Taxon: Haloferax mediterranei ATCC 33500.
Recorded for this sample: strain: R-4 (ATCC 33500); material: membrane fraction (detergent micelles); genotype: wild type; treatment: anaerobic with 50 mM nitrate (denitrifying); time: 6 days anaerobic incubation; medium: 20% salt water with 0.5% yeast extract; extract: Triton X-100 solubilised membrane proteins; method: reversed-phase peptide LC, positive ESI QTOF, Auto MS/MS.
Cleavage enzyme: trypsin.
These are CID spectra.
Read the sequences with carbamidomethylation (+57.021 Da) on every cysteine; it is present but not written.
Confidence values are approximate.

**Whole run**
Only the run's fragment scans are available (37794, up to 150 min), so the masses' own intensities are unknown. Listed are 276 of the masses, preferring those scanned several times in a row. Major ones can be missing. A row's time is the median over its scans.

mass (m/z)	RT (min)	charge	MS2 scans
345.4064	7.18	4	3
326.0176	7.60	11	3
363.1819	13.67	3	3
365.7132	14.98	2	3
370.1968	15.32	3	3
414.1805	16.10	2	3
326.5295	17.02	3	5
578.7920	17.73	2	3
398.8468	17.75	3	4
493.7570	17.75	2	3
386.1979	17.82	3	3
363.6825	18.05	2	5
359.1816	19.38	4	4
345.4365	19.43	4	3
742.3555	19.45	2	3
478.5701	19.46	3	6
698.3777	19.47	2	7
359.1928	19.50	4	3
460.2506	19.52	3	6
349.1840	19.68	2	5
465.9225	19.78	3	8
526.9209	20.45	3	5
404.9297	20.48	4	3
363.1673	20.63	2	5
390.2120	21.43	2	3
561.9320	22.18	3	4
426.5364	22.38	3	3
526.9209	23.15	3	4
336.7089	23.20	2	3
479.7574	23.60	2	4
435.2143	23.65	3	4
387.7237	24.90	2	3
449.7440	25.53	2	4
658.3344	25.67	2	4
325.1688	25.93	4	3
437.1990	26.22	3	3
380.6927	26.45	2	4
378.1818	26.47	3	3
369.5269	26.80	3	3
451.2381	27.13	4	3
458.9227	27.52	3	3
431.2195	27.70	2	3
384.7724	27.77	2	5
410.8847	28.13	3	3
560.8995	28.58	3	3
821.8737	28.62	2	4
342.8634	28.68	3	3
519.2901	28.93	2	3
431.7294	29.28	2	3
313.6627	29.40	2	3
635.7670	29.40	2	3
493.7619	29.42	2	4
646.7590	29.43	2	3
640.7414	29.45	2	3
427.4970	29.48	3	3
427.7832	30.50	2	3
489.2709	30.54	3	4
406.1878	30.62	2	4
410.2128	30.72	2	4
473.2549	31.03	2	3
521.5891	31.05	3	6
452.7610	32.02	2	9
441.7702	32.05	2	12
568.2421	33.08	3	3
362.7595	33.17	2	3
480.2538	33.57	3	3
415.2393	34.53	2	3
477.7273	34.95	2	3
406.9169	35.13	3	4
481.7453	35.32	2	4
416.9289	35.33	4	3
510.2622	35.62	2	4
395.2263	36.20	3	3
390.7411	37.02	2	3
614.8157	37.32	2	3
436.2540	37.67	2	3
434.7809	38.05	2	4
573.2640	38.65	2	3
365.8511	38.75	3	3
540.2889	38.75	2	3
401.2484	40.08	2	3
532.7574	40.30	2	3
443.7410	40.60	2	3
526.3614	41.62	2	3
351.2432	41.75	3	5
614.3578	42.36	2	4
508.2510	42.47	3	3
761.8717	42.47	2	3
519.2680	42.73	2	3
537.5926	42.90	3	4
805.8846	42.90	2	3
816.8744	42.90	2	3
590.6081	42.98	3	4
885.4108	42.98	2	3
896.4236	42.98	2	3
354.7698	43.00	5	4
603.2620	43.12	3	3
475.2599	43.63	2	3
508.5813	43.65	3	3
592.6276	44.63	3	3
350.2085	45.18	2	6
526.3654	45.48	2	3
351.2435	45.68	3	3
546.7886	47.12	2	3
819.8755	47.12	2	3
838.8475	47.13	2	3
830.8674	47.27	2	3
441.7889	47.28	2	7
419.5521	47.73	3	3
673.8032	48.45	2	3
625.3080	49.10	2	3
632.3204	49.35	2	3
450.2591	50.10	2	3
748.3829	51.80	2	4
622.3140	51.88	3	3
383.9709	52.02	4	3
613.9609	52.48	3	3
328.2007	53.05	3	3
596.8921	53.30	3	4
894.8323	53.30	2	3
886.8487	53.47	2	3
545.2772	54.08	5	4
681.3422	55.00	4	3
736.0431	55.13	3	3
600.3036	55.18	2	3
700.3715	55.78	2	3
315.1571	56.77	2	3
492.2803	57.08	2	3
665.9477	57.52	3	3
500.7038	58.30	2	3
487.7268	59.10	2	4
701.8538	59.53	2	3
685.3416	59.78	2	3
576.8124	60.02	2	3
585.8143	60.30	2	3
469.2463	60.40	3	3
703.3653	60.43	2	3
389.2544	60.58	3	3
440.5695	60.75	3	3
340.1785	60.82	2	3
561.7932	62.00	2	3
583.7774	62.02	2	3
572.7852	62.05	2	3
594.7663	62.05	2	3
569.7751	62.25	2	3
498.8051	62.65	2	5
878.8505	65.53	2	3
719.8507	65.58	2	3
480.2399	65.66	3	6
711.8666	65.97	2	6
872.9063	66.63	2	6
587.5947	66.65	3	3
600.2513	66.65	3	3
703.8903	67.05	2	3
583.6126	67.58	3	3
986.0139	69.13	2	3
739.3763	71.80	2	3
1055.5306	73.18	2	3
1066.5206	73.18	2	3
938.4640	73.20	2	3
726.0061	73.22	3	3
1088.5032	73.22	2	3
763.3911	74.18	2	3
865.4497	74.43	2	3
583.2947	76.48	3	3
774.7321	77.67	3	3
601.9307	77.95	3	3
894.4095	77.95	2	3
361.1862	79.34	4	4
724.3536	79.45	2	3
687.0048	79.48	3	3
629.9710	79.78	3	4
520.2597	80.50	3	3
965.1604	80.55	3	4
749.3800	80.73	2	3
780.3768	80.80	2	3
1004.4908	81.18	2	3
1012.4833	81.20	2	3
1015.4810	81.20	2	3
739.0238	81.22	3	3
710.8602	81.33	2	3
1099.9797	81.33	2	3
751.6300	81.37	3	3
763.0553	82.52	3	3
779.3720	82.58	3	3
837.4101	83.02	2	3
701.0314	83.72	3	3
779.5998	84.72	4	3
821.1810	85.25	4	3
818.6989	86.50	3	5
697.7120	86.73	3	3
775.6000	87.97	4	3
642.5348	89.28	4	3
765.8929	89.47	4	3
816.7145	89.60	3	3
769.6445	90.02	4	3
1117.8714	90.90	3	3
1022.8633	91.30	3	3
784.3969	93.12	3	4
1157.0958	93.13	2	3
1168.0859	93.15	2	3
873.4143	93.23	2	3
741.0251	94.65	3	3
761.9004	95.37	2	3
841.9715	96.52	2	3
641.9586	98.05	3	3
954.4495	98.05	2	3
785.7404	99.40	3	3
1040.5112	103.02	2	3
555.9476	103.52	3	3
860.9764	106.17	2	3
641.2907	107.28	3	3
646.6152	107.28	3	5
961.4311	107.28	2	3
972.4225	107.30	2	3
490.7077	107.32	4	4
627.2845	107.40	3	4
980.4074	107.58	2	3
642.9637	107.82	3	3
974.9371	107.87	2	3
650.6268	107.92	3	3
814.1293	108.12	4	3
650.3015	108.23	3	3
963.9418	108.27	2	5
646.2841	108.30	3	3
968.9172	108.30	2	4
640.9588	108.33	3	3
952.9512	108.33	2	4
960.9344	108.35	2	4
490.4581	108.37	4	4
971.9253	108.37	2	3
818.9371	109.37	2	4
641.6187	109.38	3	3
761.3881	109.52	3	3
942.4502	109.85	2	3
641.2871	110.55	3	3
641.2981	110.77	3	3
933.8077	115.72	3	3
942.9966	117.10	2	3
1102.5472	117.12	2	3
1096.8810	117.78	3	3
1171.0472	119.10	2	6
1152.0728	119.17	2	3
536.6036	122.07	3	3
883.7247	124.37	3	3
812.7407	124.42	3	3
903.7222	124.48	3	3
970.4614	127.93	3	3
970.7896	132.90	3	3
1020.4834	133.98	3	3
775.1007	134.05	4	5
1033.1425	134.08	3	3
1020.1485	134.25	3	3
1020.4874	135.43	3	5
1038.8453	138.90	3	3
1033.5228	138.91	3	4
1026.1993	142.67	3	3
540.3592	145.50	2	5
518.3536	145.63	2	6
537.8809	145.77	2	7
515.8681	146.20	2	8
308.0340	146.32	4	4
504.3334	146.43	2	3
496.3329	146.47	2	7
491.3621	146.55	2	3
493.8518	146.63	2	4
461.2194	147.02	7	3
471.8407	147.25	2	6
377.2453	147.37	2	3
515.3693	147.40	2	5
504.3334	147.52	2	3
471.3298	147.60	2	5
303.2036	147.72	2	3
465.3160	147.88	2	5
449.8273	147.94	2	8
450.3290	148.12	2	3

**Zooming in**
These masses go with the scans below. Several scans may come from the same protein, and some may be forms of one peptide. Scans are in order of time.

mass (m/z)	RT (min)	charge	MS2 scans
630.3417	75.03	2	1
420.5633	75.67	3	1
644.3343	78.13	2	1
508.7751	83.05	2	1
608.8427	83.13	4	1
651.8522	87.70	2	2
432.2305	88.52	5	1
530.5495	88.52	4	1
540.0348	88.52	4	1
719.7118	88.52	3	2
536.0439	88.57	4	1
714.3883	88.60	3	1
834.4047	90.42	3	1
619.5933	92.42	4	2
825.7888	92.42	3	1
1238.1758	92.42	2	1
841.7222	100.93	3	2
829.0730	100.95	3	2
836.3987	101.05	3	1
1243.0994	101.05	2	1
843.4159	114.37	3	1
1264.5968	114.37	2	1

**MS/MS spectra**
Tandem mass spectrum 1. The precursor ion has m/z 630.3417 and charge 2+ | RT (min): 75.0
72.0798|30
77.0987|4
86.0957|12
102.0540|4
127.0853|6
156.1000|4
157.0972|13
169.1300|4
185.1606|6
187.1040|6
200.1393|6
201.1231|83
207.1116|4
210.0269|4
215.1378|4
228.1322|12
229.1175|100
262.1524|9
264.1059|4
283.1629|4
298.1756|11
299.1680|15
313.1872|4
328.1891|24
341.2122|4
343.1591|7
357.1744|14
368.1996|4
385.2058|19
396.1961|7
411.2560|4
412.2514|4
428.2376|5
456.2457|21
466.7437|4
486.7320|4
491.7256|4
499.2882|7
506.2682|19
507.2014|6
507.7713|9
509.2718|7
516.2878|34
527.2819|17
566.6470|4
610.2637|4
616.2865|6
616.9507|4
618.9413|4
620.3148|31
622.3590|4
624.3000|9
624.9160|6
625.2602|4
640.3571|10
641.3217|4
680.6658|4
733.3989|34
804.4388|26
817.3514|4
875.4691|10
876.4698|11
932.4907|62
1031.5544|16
Candidate peptides: {"DIVGAAINPFSR": "high"}
From: A-type ATP synthase subunit B (atpB, I3R1D2)
Explained peaks:
m/z 72.0798: imm V
m/z 86.0957: imm L/I
m/z 157.0972: int VG
m/z 200.1393: int IN-CO
m/z 201.1231: a2
m/z 228.1322: int IN
m/z 229.1175: b2
m/z 262.1524: y2
m/z 299.1680: int AIN
m/z 313.1872: int GAAI
m/z 328.1891: b3
m/z 385.2058: b4
m/z 456.2457: b5
m/z 466.7437: y9^2
m/z 499.2882: a6
m/z 506.2682: y4
m/z 507.7713: y10-NH3^2
m/z 509.2718: b6-H2O
m/z 516.2878: y10^2
m/z 527.2819: b6
m/z 620.3148: y5
m/z 622.3590: b7-H2O
m/z 640.3571: b7
m/z 733.3989: y6
m/z 804.4388: y7
m/z 875.4691: y8
m/z 932.4907: y9
m/z 1031.5544: y10

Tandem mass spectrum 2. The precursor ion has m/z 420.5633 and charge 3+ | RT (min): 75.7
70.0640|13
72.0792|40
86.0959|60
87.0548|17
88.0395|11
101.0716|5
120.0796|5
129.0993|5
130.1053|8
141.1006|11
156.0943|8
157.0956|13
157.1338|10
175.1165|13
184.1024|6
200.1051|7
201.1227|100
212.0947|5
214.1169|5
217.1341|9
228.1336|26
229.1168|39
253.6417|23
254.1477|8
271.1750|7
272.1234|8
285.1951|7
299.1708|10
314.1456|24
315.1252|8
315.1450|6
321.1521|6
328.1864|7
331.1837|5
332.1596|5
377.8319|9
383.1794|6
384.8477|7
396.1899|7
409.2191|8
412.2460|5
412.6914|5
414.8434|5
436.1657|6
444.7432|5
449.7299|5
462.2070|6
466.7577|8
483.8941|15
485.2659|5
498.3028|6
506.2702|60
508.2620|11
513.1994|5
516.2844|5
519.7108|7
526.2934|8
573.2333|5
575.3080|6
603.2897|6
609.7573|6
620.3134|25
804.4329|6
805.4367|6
The same neutral mass as scan 1, in a different charge state. Recurring here: that scan's b2, b3, y4, y5, y7 and y10^2.
Candidate peptides: {"DIVGAAINPFSR": "high"}
From: A-type ATP synthase subunit B (atpB, I3R1D2)
Explained peaks:
m/z 70.0640: imm P
m/z 72.0792: imm V
m/z 86.0959: imm L/I
m/z 87.0548: imm N
m/z 88.0395: a1
m/z 120.0796: imm F
m/z 157.0956: int VG
m/z 175.1165: y1
m/z 201.1227: a2
m/z 228.1336: int IN
m/z 229.1168: b2
m/z 253.6417: y4^2
m/z 299.1708: int AIN
m/z 328.1864: b3
m/z 332.1596: int PFS
m/z 409.2191: y3
m/z 506.2702: y4
m/z 516.2844: y10^2
m/z 603.2897: y5-NH3
m/z 620.3134: y5
m/z 804.4329: y7
m/z 805.4367: y7 M+1

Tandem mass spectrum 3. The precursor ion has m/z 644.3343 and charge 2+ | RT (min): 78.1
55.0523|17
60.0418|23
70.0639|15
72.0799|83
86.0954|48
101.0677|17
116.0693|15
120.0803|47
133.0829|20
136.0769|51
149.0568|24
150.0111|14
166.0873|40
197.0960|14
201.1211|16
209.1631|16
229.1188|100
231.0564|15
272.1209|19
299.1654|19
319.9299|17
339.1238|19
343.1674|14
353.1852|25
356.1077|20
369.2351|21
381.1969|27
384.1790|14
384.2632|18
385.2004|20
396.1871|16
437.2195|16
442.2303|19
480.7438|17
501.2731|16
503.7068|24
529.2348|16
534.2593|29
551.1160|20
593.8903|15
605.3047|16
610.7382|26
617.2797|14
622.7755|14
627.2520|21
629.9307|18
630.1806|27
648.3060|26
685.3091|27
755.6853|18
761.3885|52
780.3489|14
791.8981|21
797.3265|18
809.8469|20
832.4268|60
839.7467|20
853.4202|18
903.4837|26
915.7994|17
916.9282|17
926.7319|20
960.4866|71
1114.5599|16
Against scan 1, this peptide measures about 27.99 Da heavier. The peaks in common include scan 1's b2 and b4. Shifted by that mass: that scan's y4 to 534.2593, y5 to 648.3060, y6 to 761.3885, y7 to 832.4268, y9 to 960.4866.
Candidate peptides: {"DIVGAAINPFS(+27.99)R": "fairly high"}
From: A-type ATP synthase subunit B (atpB, I3R1D2)
Explained peaks:
m/z 70.0639: imm P
m/z 72.0799: imm V
m/z 86.0954: imm L/I
m/z 120.0803: imm F
m/z 201.1211: a2
m/z 229.1188: b2
m/z 381.1969: y6^2
m/z 385.2004: b4
m/z 437.2195: y3
m/z 480.7438: y9^2
m/z 534.2593: y4
m/z 648.3060: y5
m/z 761.3885: y6
m/z 832.4268: y7
m/z 903.4837: y8
m/z 960.4866: y9

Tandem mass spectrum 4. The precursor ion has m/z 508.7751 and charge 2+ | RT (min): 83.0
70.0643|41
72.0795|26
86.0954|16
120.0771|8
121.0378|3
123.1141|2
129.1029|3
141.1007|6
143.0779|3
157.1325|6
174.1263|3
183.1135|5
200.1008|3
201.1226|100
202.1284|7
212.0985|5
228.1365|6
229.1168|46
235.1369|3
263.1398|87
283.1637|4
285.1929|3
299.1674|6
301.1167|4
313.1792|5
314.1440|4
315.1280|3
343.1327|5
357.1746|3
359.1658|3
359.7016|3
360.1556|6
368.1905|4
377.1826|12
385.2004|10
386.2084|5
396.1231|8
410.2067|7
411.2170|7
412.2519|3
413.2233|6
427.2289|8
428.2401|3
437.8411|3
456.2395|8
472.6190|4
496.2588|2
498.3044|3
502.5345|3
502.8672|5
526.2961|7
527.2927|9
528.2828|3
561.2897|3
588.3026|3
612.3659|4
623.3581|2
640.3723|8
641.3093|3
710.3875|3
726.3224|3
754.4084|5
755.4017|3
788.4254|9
Against scan 2, this peptide measures about 243.13 Da lighter. Shared peaks include that scan's b2. Shifted by that mass: scan 2's y4 to 263.1398 (y2 here), y5 to 377.1826 (y3 here).
Candidate peptides: {"DIVGAAINPF": "fairly high"}
From: A-type ATP synthase subunit B (atpB, I3R1D2)
Explained peaks:
m/z 70.0643: imm P
m/z 72.0795: imm V
m/z 86.0954: imm L/I
m/z 201.1226: a2
m/z 202.1284: a2 M+1
m/z 228.1365: int IN
m/z 229.1168: b2
m/z 263.1398: y2
m/z 360.1556: y3-NH3
m/z 377.1826: y3
m/z 456.2395: b5
m/z 527.2927: b6
m/z 640.3723: b7
m/z 754.4084: b8
m/z 788.4254: y8

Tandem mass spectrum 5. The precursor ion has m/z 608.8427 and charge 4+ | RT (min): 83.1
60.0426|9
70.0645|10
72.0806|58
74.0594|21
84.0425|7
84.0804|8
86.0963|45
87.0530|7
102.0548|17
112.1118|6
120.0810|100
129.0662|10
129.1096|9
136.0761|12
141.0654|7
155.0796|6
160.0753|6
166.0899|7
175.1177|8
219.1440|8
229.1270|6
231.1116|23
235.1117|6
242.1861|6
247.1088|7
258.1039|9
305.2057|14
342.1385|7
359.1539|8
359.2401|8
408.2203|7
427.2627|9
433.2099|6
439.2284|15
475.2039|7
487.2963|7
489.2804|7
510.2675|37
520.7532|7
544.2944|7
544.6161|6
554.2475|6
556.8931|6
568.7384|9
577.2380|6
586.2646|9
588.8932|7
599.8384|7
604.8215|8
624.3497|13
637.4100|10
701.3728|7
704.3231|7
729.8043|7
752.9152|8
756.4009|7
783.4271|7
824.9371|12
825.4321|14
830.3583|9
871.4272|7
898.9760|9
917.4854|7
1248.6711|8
Candidate peptides: {"GQKLPIFSGSGLPHNDLALQIAR": "fairly high"}
From: A-type ATP synthase subunit B (atpB, I3R1D2)
Explained peaks:
m/z 70.0645: imm P
m/z 84.0804: imm K-NH3
m/z 86.0963: imm L/I
m/z 120.0810: imm F
m/z 175.1177: y1
m/z 229.1270: y2-NH3
m/z 359.2401: y3
m/z 427.2627: b4
m/z 487.2963: y4
m/z 624.3497: y11^2
m/z 637.4100: b6
m/z 701.3728: b14-H2O^2
m/z 752.9152: y14^2
m/z 824.9371: b16^2
m/z 825.4321: b16^2 M+1

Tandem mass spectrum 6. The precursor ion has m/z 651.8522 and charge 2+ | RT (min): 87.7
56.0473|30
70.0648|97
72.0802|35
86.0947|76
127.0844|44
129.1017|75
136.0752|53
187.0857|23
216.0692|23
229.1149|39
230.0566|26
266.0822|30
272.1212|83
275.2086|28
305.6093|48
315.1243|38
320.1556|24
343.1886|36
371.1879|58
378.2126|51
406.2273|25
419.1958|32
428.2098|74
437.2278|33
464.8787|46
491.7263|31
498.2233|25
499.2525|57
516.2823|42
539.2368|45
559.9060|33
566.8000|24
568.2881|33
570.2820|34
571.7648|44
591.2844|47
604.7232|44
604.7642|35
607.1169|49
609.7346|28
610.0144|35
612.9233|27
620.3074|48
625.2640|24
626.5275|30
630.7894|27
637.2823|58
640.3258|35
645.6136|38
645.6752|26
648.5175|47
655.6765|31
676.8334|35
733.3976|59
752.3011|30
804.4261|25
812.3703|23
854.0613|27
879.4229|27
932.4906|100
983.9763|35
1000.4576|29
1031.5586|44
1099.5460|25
Compared with scan 1, the neutral mass is about 43.02 Da heavier. Shared peaks include that scan's y5, y6, y7, y9, y10 and y10^2.
Candidate peptides: {"(+43.01)-DIVGAAINPFSR": "fairly high"}
From: A-type ATP synthase subunit B (atpB, I3R1D2)
Explained peaks:
m/z 70.0648: imm P
m/z 72.0802: imm V
m/z 86.0947: imm L/I
m/z 272.1212: b2
m/z 343.1886: a3
m/z 371.1879: b3
m/z 428.2098: b4
m/z 499.2525: b5
m/z 516.2823: y10^2
m/z 570.2820: b6
m/z 620.3074: y5
m/z 733.3976: y6
m/z 804.4261: y7
m/z 932.4906: y9
m/z 1031.5586: y10

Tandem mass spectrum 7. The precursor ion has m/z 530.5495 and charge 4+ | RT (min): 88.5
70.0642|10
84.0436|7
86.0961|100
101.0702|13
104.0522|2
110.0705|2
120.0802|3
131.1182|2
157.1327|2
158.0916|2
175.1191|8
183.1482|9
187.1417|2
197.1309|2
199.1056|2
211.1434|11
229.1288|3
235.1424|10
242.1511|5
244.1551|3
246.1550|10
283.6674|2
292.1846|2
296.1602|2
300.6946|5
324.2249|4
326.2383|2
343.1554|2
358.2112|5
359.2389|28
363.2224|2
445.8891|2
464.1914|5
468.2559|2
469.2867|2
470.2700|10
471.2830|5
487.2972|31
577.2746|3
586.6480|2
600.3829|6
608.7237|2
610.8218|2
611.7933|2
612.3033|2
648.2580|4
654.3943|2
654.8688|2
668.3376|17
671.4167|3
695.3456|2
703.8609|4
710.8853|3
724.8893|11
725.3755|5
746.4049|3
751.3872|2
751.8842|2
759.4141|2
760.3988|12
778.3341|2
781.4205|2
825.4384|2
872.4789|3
Relative to scan 5, this peptide measures about 313.17 Da lighter. Shared peaks include scan 5's y1, y3 and y4. Moved by the same mass, divided by the ion's charge: that scan's b16^2 to 668.3376 (b13^2 here).
Candidate peptides: {"LPIFSGSGLPHNDLALQIAR": "high"}
From: A-type ATP synthase subunit B (atpB, I3R1D2)
Explained peaks:
m/z 70.0642: imm P
m/z 84.0436: imm Q-NH3
m/z 86.0961: imm L/I
m/z 101.0702: imm Q
m/z 110.0705: imm H
m/z 120.0802: imm F
m/z 158.0916: y1-NH3
m/z 175.1191: y1
m/z 183.1482: a2
m/z 211.1434: b2
m/z 229.1288: y2-NH3
m/z 242.1511: int LQ
m/z 244.1551: y4^2
m/z 246.1550: y2
m/z 292.1846: y5-NH3^2
m/z 300.6946: y5^2
m/z 324.2249: b3
m/z 358.2112: int PIF
m/z 359.2389: y3
m/z 469.2867: y4-H2O
m/z 470.2700: y4-NH3
m/z 487.2972: y4
m/z 577.2746: int PHNDL
m/z 600.3829: y5
m/z 610.8218: b12^2
m/z 654.3943: y6-NH3
m/z 668.3376: b13^2
m/z 671.4167: y6
m/z 724.8893: b14^2
m/z 751.3872: b15-H2O^2
m/z 751.8842: b15-NH3^2
m/z 759.4141: b8
m/z 760.3988: b15^2
m/z 781.4205: y15^2
m/z 872.4789: b9

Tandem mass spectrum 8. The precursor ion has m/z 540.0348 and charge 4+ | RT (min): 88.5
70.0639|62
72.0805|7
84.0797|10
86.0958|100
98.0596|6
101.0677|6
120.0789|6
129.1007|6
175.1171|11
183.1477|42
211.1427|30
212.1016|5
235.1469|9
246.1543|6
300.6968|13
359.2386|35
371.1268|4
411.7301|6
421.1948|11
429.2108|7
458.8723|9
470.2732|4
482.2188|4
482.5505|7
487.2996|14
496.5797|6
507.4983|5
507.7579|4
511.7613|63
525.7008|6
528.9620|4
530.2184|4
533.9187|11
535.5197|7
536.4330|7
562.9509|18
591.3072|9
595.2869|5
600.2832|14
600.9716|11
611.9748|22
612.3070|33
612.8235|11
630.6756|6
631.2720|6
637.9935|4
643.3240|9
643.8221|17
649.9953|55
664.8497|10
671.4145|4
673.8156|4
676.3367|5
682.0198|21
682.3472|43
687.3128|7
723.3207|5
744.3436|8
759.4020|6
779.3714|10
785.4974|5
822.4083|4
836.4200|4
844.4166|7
Against scan 7, the neutral mass is about 37.94 Da heavier. Shared peaks include scan 7's b2, b8, y1, y2, y3, y4, y5^2 and y6. Moved by the same mass, divided by the ion's charge: that scan's b13^2 to 687.3128, b15^2 to 779.3714.
Candidate peptides: {"LPIFSGSGLPHNDLALQIAR + a calcium ion in place of two protons (+37.947 Da) (site open)": "fairly high"}
From: A-type ATP synthase subunit B (atpB, I3R1D2)
Explained peaks:
m/z 70.0639: imm P
m/z 86.0958: imm L/I
m/z 120.0789: imm F
m/z 175.1171: y1
m/z 183.1477: a2
m/z 211.1427: b2
m/z 246.1543: y2
m/z 300.6968: y5^2
m/z 359.2386: y3
m/z 429.2108: y11^3
m/z 470.2732: y4-NH3
m/z 487.2996: y4
m/z 511.7613: y19^4
m/z 562.9509: y16^3
m/z 611.9748: y17^3
m/z 612.3070: y17^3 M+1
m/z 643.3240: y11^2
m/z 671.4145: y6
m/z 682.0198: y19^3
m/z 687.3128: b13^2
m/z 759.4020: b8
m/z 779.3714: b15^2

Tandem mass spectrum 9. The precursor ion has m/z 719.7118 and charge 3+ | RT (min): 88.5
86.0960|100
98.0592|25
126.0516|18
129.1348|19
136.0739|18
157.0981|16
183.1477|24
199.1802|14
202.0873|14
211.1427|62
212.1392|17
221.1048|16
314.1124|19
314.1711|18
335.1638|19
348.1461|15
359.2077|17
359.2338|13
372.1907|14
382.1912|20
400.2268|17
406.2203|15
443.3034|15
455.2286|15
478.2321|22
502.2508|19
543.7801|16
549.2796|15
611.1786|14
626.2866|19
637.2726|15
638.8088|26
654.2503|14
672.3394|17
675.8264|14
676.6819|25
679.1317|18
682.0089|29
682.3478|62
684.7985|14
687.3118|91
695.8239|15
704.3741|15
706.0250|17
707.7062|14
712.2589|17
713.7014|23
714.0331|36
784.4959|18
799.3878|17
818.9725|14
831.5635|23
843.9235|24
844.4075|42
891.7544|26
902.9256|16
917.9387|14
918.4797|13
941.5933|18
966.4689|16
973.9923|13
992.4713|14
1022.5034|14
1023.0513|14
The same neutral mass and time as scan 8, whose b2, b13^2, y3 and y19^3 are here too. So it is probably the same peptide, although on its own this scan gives no match.
Candidate peptides: unknown

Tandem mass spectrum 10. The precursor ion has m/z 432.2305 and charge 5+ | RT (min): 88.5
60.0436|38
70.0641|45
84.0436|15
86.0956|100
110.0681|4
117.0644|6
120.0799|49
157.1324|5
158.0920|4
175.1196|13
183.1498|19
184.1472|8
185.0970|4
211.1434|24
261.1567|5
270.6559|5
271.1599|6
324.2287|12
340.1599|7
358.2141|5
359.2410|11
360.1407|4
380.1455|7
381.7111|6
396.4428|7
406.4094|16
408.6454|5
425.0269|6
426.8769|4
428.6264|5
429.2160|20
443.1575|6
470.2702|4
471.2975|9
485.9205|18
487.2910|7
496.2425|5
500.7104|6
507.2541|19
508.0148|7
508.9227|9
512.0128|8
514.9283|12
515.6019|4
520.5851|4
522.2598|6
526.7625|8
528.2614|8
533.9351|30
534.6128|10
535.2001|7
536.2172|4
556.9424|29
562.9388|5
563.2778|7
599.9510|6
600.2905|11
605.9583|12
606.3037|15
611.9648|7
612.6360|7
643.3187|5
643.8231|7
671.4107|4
The same neutral mass as scan 8, at another charge and at about the same time. Shared peaks include scan 8's y1, y3, y4, y6, y11^2, y11^3, y16^3 and y17^3.
Candidate peptides: {"LPIFSGSGLPHNDLALQIAR with a calcium ion in place of two protons (+37.947 Da); the site is not settled": "fairly high"}
From: A-type ATP synthase subunit B (atpB, I3R1D2)
Explained peaks:
m/z 60.0436: imm S
m/z 70.0641: imm P
m/z 84.0436: imm Q-NH3
m/z 86.0956: imm L/I
m/z 120.0799: imm F
m/z 158.0920: y1-NH3
m/z 175.1196: y1
m/z 183.1498: a2
m/z 211.1434: b2
m/z 324.2287: b3
m/z 358.2141: int PIF
m/z 359.2410: y3
m/z 428.6264: parent-H2O^5
m/z 429.2160: y11^3
m/z 470.2702: y4-NH3
m/z 471.2975: b4
m/z 485.9205: y13^3
m/z 487.2910: y4
m/z 514.9283: y14^3
m/z 533.9351: y15^3
m/z 562.9388: y16^3
m/z 563.2778: y16^3 M+1
m/z 611.9648: y17^3
m/z 643.3187: y11^2
m/z 671.4107: y6

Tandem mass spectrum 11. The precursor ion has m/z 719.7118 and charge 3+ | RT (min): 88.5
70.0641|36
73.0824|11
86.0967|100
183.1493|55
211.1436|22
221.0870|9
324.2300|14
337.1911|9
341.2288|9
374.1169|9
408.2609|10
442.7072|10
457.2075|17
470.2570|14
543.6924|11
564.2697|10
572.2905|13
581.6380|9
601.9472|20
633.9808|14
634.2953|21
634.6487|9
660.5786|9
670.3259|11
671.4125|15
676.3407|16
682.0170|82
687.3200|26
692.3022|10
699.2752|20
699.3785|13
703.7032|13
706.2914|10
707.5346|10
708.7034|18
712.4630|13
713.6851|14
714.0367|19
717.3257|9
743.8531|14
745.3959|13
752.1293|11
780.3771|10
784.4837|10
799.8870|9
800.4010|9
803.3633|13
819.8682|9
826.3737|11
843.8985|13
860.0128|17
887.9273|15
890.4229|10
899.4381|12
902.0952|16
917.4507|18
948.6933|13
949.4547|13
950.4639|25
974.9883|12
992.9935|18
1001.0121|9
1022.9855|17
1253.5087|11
The same neutral mass and time as scan 8, whose b2, b13^2, y6 and y19^3 are here too. So this is probably the same peptide, though this scan can't settle it alone.
Candidate peptides: no peptide assigned

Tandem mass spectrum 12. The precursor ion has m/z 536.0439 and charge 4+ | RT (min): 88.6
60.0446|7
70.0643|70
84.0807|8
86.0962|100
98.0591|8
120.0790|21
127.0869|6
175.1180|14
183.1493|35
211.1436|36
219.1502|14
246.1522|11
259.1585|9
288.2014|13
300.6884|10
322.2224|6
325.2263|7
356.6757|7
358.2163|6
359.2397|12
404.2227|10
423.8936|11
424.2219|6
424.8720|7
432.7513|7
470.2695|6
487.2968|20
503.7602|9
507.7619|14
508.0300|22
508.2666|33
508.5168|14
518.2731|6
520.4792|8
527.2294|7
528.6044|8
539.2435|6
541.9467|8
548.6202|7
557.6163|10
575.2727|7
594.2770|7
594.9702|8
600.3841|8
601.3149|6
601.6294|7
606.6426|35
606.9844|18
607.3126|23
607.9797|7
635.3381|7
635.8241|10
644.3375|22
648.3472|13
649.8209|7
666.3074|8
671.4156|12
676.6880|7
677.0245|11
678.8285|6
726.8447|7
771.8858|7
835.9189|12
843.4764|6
Compared with scan 7, this peptide measures about 21.98 Da heavier. The peaks in common include scan 7's b2, y1, y2, y3, y4, y5, y5^2 and y6.
Candidate peptides: {"LPIFSGSGLPHNDLALQIAR + a sodium ion in place of a proton (+21.982 Da) (site open)": "fairly high"}
From: A-type ATP synthase subunit B (atpB, I3R1D2)
Explained peaks:
m/z 60.0446: imm S
m/z 70.0643: imm P
m/z 86.0962: imm L/I
m/z 120.0790: imm F
m/z 175.1180: y1
m/z 183.1493: a2
m/z 211.1436: b2
m/z 246.1522: y2
m/z 300.6884: y5^2
m/z 359.2397: y3
m/z 423.8936: y11^3
m/z 470.2695: y4-NH3
m/z 487.2968: y4
m/z 518.2731: y9^2
m/z 528.6044: y15^3
m/z 557.6163: y16^3
m/z 600.3841: y5
m/z 606.6426: y17^3
m/z 635.3381: y11^2
m/z 644.3375: y18^3
m/z 671.4156: y6
m/z 676.6880: y19^3
m/z 677.0245: y19^3 M+1
m/z 835.9189: y16^2

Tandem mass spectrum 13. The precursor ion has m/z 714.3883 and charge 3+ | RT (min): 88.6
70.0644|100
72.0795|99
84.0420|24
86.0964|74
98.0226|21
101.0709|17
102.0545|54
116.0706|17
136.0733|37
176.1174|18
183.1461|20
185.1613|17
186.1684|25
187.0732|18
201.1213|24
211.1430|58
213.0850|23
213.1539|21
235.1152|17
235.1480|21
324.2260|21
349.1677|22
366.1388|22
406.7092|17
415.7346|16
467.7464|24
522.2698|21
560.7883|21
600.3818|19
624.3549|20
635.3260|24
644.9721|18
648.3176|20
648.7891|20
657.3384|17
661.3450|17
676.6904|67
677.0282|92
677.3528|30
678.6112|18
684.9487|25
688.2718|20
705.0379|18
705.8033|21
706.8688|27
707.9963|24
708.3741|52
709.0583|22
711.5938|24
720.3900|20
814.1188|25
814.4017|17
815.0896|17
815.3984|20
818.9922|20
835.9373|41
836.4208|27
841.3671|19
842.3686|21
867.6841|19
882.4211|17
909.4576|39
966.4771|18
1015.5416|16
Candidate peptides: {"LPIFSGSGLPHNDLALQIAR with a sodium ion in place of a proton (+21.982 Da); the site is not settled": "low"}
From: A-type ATP synthase subunit B (atpB, I3R1D2), if the peptide is right
Explained peaks:
m/z 70.0644: imm P
m/z 86.0964: imm L/I
m/z 101.0709: imm Q
m/z 183.1461: a2
m/z 211.1430: b2
m/z 324.2260: b3
m/z 600.3818: y5
m/z 635.3260: y11^2
m/z 676.6904: y19^3
m/z 677.0282: y19^3 M+1
m/z 708.3741: parent-H2O^3
m/z 720.3900: y13^2
m/z 835.9373: y16^2
m/z 909.4576: y17^2

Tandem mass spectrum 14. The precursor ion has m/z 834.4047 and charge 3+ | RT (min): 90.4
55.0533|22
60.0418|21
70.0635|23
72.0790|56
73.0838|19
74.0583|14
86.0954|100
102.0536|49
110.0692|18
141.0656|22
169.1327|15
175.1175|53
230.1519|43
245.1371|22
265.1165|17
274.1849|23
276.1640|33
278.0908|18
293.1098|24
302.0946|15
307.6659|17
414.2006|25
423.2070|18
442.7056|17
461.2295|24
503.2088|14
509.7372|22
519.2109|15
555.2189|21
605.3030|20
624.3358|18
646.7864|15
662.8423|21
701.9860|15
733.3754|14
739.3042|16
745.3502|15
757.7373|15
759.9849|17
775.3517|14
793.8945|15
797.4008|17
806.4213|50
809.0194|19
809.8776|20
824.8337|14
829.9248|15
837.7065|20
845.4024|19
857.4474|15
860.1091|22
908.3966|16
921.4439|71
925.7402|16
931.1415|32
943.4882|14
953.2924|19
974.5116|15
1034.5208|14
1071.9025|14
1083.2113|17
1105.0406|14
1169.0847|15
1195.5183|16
Candidate peptides: {"EYPEEFIQTGVSSIDGM(+15.99)NTLVR": "fairly high"}
From: A-type ATP synthase subunit B (atpB, I3R1D2)
Explained peaks:
m/z 70.0635: imm P
m/z 72.0790: imm V
m/z 86.0954: imm L/I
m/z 102.0536: a1
m/z 175.1175: y1
m/z 265.1165: a2
m/z 274.1849: y2
m/z 293.1098: b2
m/z 461.2295: y8^2
m/z 503.2088: int PEEF
m/z 519.2109: b4
m/z 733.3754: y14^2
m/z 797.4008: y15^2
m/z 806.4213: y7
m/z 857.4474: y8-CH4SO
m/z 908.3966: b7
m/z 921.4439: y8
m/z 1034.5208: y9
m/z 1105.0406: y20^2

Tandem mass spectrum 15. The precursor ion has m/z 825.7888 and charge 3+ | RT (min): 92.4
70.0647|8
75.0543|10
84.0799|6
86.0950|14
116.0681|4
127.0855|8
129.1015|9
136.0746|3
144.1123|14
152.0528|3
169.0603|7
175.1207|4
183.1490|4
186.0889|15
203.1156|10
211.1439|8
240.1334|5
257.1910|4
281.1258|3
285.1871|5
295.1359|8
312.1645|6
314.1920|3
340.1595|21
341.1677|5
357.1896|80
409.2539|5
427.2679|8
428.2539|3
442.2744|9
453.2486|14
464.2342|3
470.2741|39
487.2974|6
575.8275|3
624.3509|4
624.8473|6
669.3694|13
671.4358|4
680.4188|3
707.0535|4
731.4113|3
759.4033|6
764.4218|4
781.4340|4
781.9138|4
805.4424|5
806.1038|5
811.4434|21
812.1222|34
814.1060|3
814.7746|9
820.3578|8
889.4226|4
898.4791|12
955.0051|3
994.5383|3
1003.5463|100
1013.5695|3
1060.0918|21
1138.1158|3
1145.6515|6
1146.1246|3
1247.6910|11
Relative to scan 5, the neutral mass is about 43.00 Da heavier. Recurring here: that scan's y1, y4 and y11^2. Moved by the same mass: that scan's b4 to 470.2741, b6 to 680.4188.
Candidate peptides: {"GQK(+43.01)LPIFSGSGLPHNDLALQIAR": "fairly high"}
From: A-type ATP synthase subunit B (atpB, I3R1D2)
Explained peaks:
m/z 70.0647: imm P
m/z 86.0950: imm L/I
m/z 169.0603: b2-NH3
m/z 175.1207: y1
m/z 183.1490: int LP-CO
m/z 186.0889: b2
m/z 211.1439: int LP
m/z 340.1595: b3-NH3
m/z 357.1896: b3
m/z 453.2486: b4-NH3
m/z 470.2741: b4
m/z 487.2974: y4
m/z 575.8275: y10^2
m/z 624.3509: y11^2
m/z 624.8473: y11^2 M+1
m/z 680.4188: b6
m/z 781.4340: y15^2
m/z 898.4791: y17^2
m/z 955.0051: y18^2
m/z 994.5383: y19-H2O^2
m/z 1003.5463: y19^2
m/z 1013.5695: y9
m/z 1060.0918: y20^2
m/z 1145.6515: y21^2
m/z 1247.6910: y11

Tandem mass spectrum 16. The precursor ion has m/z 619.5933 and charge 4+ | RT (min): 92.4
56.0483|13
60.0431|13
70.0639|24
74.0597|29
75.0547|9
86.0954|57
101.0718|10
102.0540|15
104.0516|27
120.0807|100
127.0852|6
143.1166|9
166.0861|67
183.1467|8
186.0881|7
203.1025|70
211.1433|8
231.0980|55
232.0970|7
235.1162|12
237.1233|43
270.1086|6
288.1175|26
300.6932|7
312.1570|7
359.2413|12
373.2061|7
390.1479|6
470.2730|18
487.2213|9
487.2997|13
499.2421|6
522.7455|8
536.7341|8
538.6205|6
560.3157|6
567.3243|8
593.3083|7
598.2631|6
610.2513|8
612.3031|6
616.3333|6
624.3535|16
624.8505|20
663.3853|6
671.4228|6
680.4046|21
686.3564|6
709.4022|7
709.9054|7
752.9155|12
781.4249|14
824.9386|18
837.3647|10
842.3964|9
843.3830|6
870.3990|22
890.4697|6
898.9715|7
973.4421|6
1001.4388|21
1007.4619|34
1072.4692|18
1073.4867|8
The same neutral mass as scan 15, in a different charge state and at about the same time. Shared peaks include scan 15's b2, b4, b6, y4, y11^2 and y15^2.
Candidate peptides: {"GQK(+43.01)LPIFSGSGLPHNDLALQIAR": "medium", "(+43.01)-GQKLPIFSGSGLPHNDLALQIAR": "very low"}
Localization is not certain.
From: A-type ATP synthase subunit B (atpB, I3R1D2)
Explained peaks for the leading candidate:
m/z 70.0639: imm P
m/z 86.0954: imm L/I
m/z 101.0718: imm Q
m/z 120.0807: imm F
m/z 186.0881: b2
m/z 300.6932: y5^2
m/z 359.2413: y3
m/z 470.2730: b4
m/z 487.2997: y4
m/z 567.3243: b5
m/z 624.3535: y11^2
m/z 624.8505: y11^2 M+1
m/z 663.3853: b6-NH3
m/z 671.4228: y6
m/z 680.4046: b6
m/z 709.4022: y13^2
m/z 709.9054: y13^2 M+1
m/z 752.9155: y14^2
m/z 781.4249: y15^2
m/z 824.9386: y16^2

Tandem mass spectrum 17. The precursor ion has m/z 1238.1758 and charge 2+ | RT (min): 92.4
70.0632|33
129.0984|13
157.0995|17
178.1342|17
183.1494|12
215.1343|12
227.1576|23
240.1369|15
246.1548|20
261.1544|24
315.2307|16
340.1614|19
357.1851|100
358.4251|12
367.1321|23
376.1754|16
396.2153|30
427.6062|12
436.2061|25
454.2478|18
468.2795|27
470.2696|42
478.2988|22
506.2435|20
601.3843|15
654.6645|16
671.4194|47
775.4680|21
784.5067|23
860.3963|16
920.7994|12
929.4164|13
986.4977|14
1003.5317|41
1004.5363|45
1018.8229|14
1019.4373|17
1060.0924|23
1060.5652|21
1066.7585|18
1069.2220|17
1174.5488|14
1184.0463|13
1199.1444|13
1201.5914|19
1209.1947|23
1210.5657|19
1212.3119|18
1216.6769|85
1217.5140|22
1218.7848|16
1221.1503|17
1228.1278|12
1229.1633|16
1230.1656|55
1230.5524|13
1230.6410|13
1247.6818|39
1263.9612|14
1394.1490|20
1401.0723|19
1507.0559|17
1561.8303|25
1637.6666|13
Candidate peptides: {"GQK(+43.01)LPIFSGSGLPHNDLALQIAR": "very low"}
From: A-type ATP synthase subunit B (atpB, I3R1D2), if the peptide is right
Explained peaks:
m/z 70.0632: imm P
m/z 246.1548: y2
m/z 340.1614: b3-NH3
m/z 357.1851: b3
m/z 367.1321: int HND
m/z 470.2696: b4
m/z 671.4194: y6
m/z 784.5067: y7
m/z 1003.5317: y19^2
m/z 1060.0924: y20^2
m/z 1229.1633: parent-H2O^2
m/z 1230.6410: y11-NH3
m/z 1247.6818: y11
m/z 1561.8303: y15

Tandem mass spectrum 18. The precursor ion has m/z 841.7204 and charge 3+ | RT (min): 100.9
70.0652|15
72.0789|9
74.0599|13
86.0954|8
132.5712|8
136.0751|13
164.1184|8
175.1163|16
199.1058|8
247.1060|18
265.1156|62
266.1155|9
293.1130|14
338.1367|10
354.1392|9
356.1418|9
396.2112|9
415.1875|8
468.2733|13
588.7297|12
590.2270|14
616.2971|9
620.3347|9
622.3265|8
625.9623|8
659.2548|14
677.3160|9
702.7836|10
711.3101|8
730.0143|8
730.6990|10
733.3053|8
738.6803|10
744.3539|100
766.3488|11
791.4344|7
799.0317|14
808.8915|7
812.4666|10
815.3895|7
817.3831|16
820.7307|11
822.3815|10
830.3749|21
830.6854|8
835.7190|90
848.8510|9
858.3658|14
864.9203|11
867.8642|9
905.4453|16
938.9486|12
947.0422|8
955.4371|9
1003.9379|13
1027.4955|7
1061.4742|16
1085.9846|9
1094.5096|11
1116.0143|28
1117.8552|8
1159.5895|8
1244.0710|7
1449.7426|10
Candidate peptides: unknown

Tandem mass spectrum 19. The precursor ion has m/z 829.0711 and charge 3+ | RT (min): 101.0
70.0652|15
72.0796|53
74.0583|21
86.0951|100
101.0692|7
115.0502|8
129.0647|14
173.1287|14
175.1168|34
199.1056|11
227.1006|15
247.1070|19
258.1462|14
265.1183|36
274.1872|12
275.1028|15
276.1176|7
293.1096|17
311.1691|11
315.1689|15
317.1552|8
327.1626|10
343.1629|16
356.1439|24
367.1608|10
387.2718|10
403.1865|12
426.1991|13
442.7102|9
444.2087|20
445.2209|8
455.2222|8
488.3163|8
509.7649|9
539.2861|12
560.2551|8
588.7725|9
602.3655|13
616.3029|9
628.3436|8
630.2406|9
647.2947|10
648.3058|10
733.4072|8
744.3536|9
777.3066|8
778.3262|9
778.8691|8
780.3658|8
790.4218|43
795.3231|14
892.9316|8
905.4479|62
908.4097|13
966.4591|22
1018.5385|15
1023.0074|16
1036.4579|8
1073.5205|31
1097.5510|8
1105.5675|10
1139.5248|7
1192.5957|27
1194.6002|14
Relative to scan 14, this peptide measures about 16.00 Da lighter. The peaks in common include scan 14's b2, b7, y1 and y2. Moved by the same mass: scan 14's y7 to 790.4218, y8 to 905.4479, y9 to 1018.5385.
Candidate peptides: {"EYPEEFIQTGVSSIDGMNTLVR": "high"}
From: A-type ATP synthase subunit B (atpB, I3R1D2)
Explained peaks:
m/z 70.0652: imm P
m/z 72.0796: imm V
m/z 86.0951: imm L/I
m/z 101.0692: imm Q
m/z 175.1168: y1
m/z 199.1056: int PE-CO
m/z 227.1006: int PE
m/z 258.1462: int TGV
m/z 265.1183: a2
m/z 274.1872: y2
m/z 275.1028: b2-H2O
m/z 293.1096: b2
m/z 356.1439: int PEE
m/z 387.2718: y3
m/z 488.3163: y4
m/z 509.7649: y9^2
m/z 602.3655: y5
m/z 630.2406: b5-H2O
m/z 733.4072: y6
m/z 744.3536: int PEEFIQ
m/z 777.3066: b6-H2O
m/z 790.4218: y7
m/z 795.3231: b6
m/z 905.4479: y8
m/z 908.4097: b7
m/z 1018.5385: y9
m/z 1036.4579: b8
m/z 1105.5675: y10
m/z 1192.5957: y11

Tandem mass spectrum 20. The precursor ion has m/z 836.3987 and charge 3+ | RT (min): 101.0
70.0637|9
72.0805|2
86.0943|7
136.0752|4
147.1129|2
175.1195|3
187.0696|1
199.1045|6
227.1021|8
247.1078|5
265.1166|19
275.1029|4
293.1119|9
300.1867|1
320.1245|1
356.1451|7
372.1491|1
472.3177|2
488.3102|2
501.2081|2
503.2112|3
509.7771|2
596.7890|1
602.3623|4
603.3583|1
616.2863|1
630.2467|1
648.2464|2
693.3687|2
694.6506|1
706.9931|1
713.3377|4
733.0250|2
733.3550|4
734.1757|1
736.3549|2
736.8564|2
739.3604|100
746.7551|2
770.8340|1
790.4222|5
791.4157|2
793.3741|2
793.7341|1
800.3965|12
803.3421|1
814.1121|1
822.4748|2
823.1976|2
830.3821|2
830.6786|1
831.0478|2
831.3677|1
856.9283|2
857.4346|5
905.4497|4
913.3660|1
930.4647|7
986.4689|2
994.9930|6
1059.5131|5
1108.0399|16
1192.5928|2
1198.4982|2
Candidate peptides: not identified

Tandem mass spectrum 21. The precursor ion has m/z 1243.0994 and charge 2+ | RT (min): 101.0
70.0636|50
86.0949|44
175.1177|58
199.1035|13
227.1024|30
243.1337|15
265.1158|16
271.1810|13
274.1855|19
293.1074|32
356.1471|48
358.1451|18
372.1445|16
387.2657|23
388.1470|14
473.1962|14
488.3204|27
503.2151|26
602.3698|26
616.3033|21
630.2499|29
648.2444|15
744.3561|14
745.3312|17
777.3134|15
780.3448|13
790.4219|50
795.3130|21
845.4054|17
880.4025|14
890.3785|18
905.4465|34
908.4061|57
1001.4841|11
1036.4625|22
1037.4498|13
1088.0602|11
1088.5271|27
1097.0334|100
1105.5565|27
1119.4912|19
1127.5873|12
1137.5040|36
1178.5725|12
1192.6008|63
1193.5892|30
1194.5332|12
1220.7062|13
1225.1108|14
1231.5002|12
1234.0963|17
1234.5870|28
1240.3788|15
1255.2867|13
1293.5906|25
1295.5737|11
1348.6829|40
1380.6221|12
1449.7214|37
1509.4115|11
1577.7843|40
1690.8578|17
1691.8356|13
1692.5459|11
Same neutral mass as scan 19, in a different charge state and at about the same time. Recurring here: scan 19's y2, y3, y4, y5, y7, y8, y10 and y11.
Candidate peptides: {"EYPEEFIQTGVSSIDGMNTLVR": "high"}
From: A-type ATP synthase subunit B (atpB, I3R1D2)
Explained peaks:
m/z 70.0636: imm P
m/z 86.0949: imm L/I
m/z 175.1177: y1
m/z 227.1024: int PE
m/z 265.1158: a2
m/z 274.1855: y2
m/z 293.1074: b2
m/z 387.2657: y3
m/z 488.3204: y4
m/z 602.3698: y5
m/z 630.2499: b5-H2O
m/z 648.2444: b5
m/z 744.3561: int PEEFIQ
m/z 777.3134: b6-H2O
m/z 790.4219: y7
m/z 795.3130: b6
m/z 880.4025: a7
m/z 890.3785: b7-H2O
m/z 905.4465: y8
m/z 908.4061: b7
m/z 1001.4841: y9-NH3
m/z 1036.4625: b8
m/z 1088.5271: y10-NH3
m/z 1097.0334: y20^2
m/z 1105.5565: y10
m/z 1119.4912: b9-H2O
m/z 1137.5040: b9
m/z 1178.5725: y21^2
m/z 1192.6008: y11
m/z 1194.5332: b10
m/z 1234.0963: parent-H2O^2
m/z 1234.5870: parent-NH3^2
m/z 1293.5906: b11
m/z 1348.6829: y13
m/z 1380.6221: b12
m/z 1449.7214: y14
m/z 1577.7843: y15
m/z 1690.8578: y16

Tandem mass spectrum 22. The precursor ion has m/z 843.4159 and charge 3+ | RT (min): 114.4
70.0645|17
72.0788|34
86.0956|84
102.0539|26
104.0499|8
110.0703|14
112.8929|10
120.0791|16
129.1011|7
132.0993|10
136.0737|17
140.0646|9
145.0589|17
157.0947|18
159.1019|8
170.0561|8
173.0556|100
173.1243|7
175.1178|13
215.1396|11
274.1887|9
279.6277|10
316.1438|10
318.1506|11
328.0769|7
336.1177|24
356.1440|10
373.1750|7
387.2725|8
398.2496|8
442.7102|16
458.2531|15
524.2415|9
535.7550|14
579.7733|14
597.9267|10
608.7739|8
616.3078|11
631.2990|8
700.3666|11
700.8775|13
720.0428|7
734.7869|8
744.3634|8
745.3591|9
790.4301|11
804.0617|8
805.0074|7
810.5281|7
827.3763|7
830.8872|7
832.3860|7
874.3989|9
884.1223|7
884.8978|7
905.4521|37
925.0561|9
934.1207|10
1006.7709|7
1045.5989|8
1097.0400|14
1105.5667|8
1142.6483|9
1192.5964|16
Candidate peptides: {"(+43.01)-EYPEEFIQTGVSSIDGMNTLVR": "low"}
From: A-type ATP synthase subunit B (atpB, I3R1D2), if the peptide is right
Explained peaks:
m/z 70.0645: imm P
m/z 72.0788: imm V
m/z 86.0956: imm L/I
m/z 102.0539: imm E
m/z 104.0499: imm M
m/z 120.0791: imm F
m/z 136.0737: imm Y
m/z 145.0589: a1
m/z 173.0556: b1
m/z 175.1178: y1
m/z 215.1396: int TL
m/z 274.1887: y2
m/z 336.1177: b2
m/z 356.1440: int PEE
m/z 387.2725: y3
m/z 790.4301: y7
m/z 905.4521: y8
m/z 1097.0400: y20^2
m/z 1105.5667: y10
m/z 1192.5964: y11

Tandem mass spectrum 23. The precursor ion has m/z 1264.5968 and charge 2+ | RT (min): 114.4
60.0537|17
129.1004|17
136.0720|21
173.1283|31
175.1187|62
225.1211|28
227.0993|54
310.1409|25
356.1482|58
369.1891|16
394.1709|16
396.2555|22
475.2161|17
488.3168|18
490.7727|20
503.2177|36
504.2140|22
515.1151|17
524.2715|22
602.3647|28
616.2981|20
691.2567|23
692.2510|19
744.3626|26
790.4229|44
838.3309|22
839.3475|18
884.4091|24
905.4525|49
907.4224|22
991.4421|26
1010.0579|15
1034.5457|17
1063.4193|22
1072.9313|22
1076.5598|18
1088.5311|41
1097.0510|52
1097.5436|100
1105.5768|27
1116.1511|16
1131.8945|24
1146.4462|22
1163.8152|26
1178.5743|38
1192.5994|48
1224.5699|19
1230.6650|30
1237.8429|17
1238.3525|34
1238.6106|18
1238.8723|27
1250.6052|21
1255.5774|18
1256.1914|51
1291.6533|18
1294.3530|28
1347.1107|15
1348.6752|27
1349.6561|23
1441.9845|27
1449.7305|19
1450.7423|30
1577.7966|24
Against scan 19, this peptide measures about 42.99 Da heavier. Recurring here: that scan's y1, y4, y5, y7, y8, y10 and y11.
Candidate peptides: {"(+43.01)-EYPEEFIQTGVSSIDGMNTLVR": "fairly high"}
From: A-type ATP synthase subunit B (atpB, I3R1D2)
Explained peaks:
m/z 175.1187: y1
m/z 356.1482: int PEE
m/z 488.3168: y4
m/z 602.3647: y5
m/z 616.2981: int PEEFI
m/z 691.2567: b5
m/z 790.4229: y7
m/z 838.3309: b6
m/z 905.4525: y8
m/z 1088.5311: y10-NH3
m/z 1097.0510: y20^2
m/z 1097.5436: y20^2 M+1
m/z 1105.5768: y10
m/z 1178.5743: y21^2
m/z 1192.5994: y11
m/z 1255.5774: parent-H2O^2
m/z 1291.6533: y12
m/z 1348.6752: y13
m/z 1449.7305: y14
m/z 1450.7423: y14 M+1
m/z 1577.7966: y15

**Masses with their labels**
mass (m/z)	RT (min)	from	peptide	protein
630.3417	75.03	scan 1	DIVGAAINPFSR	atpB
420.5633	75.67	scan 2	DIVGAAINPFSR	atpB
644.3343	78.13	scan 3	DIVGAAINPFS(+27.99)R	atpB
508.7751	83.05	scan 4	DIVGAAINPF	atpB
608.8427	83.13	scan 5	GQKLPIFSGSGLPHNDLALQIAR	atpB
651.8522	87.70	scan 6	(+43.01)-DIVGAAINPFSR	atpB
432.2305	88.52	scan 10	LPIFSGSGLPHNDLALQIAR + a calcium ion in place of two protons (+37.947 Da) (site open)	atpB
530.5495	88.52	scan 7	LPIFSGSGLPHNDLALQIAR	atpB
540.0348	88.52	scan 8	LPIFSGSGLPHNDLALQIAR plus a calcium ion in place of two protons (+37.947 Da), site not determined	atpB
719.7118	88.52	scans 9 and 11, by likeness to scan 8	LPIFSGSGLPHNDLALQIAR with a calcium ion in place of two protons (+37.947 Da); the site is not settled	atpB
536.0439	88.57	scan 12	LPIFSGSGLPHNDLALQIAR and a sodium ion in place of a proton (+21.982 Da), position not fixed by the fragments	atpB
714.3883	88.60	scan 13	LPIFSGSGLPHNDLALQIAR, carrying a sodium ion in place of a proton (+21.982 Da) at an undetermined site (only a guess)	atpB, if the peptide is right
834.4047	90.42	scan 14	EYPEEFIQTGVSSIDGM(+15.99)NTLVR	atpB
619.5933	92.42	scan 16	GQK(+43.01)LPIFSGSGLPHNDLALQIAR (site uncertain)	atpB
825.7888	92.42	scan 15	GQK(+43.01)LPIFSGSGLPHNDLALQIAR	atpB
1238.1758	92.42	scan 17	GQK(+43.01)LPIFSGSGLPHNDLALQIAR (only a guess)	atpB, if the peptide is right
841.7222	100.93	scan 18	unassigned	-
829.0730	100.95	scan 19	EYPEEFIQTGVSSIDGMNTLVR	atpB
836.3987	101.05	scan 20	unassigned	-
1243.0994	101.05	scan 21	EYPEEFIQTGVSSIDGMNTLVR	atpB
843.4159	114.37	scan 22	(+43.01)-EYPEEFIQTGVSSIDGMNTLVR (only a guess)	atpB, if the peptide is right
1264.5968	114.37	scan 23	(+43.01)-EYPEEFIQTGVSSIDGMNTLVR	atpB

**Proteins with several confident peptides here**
- Scans 1, 2, 3, 4, 5, 6, 7, 8, 10, 12, 14, 15, 16, 19, 21 and 23: 5 peptides of A-type ATP synthase subunit B (atpB, I3R1D2). These scans cover residues 108-164 of its 468 residues. Scans 13, 17 and 22 may belong here too.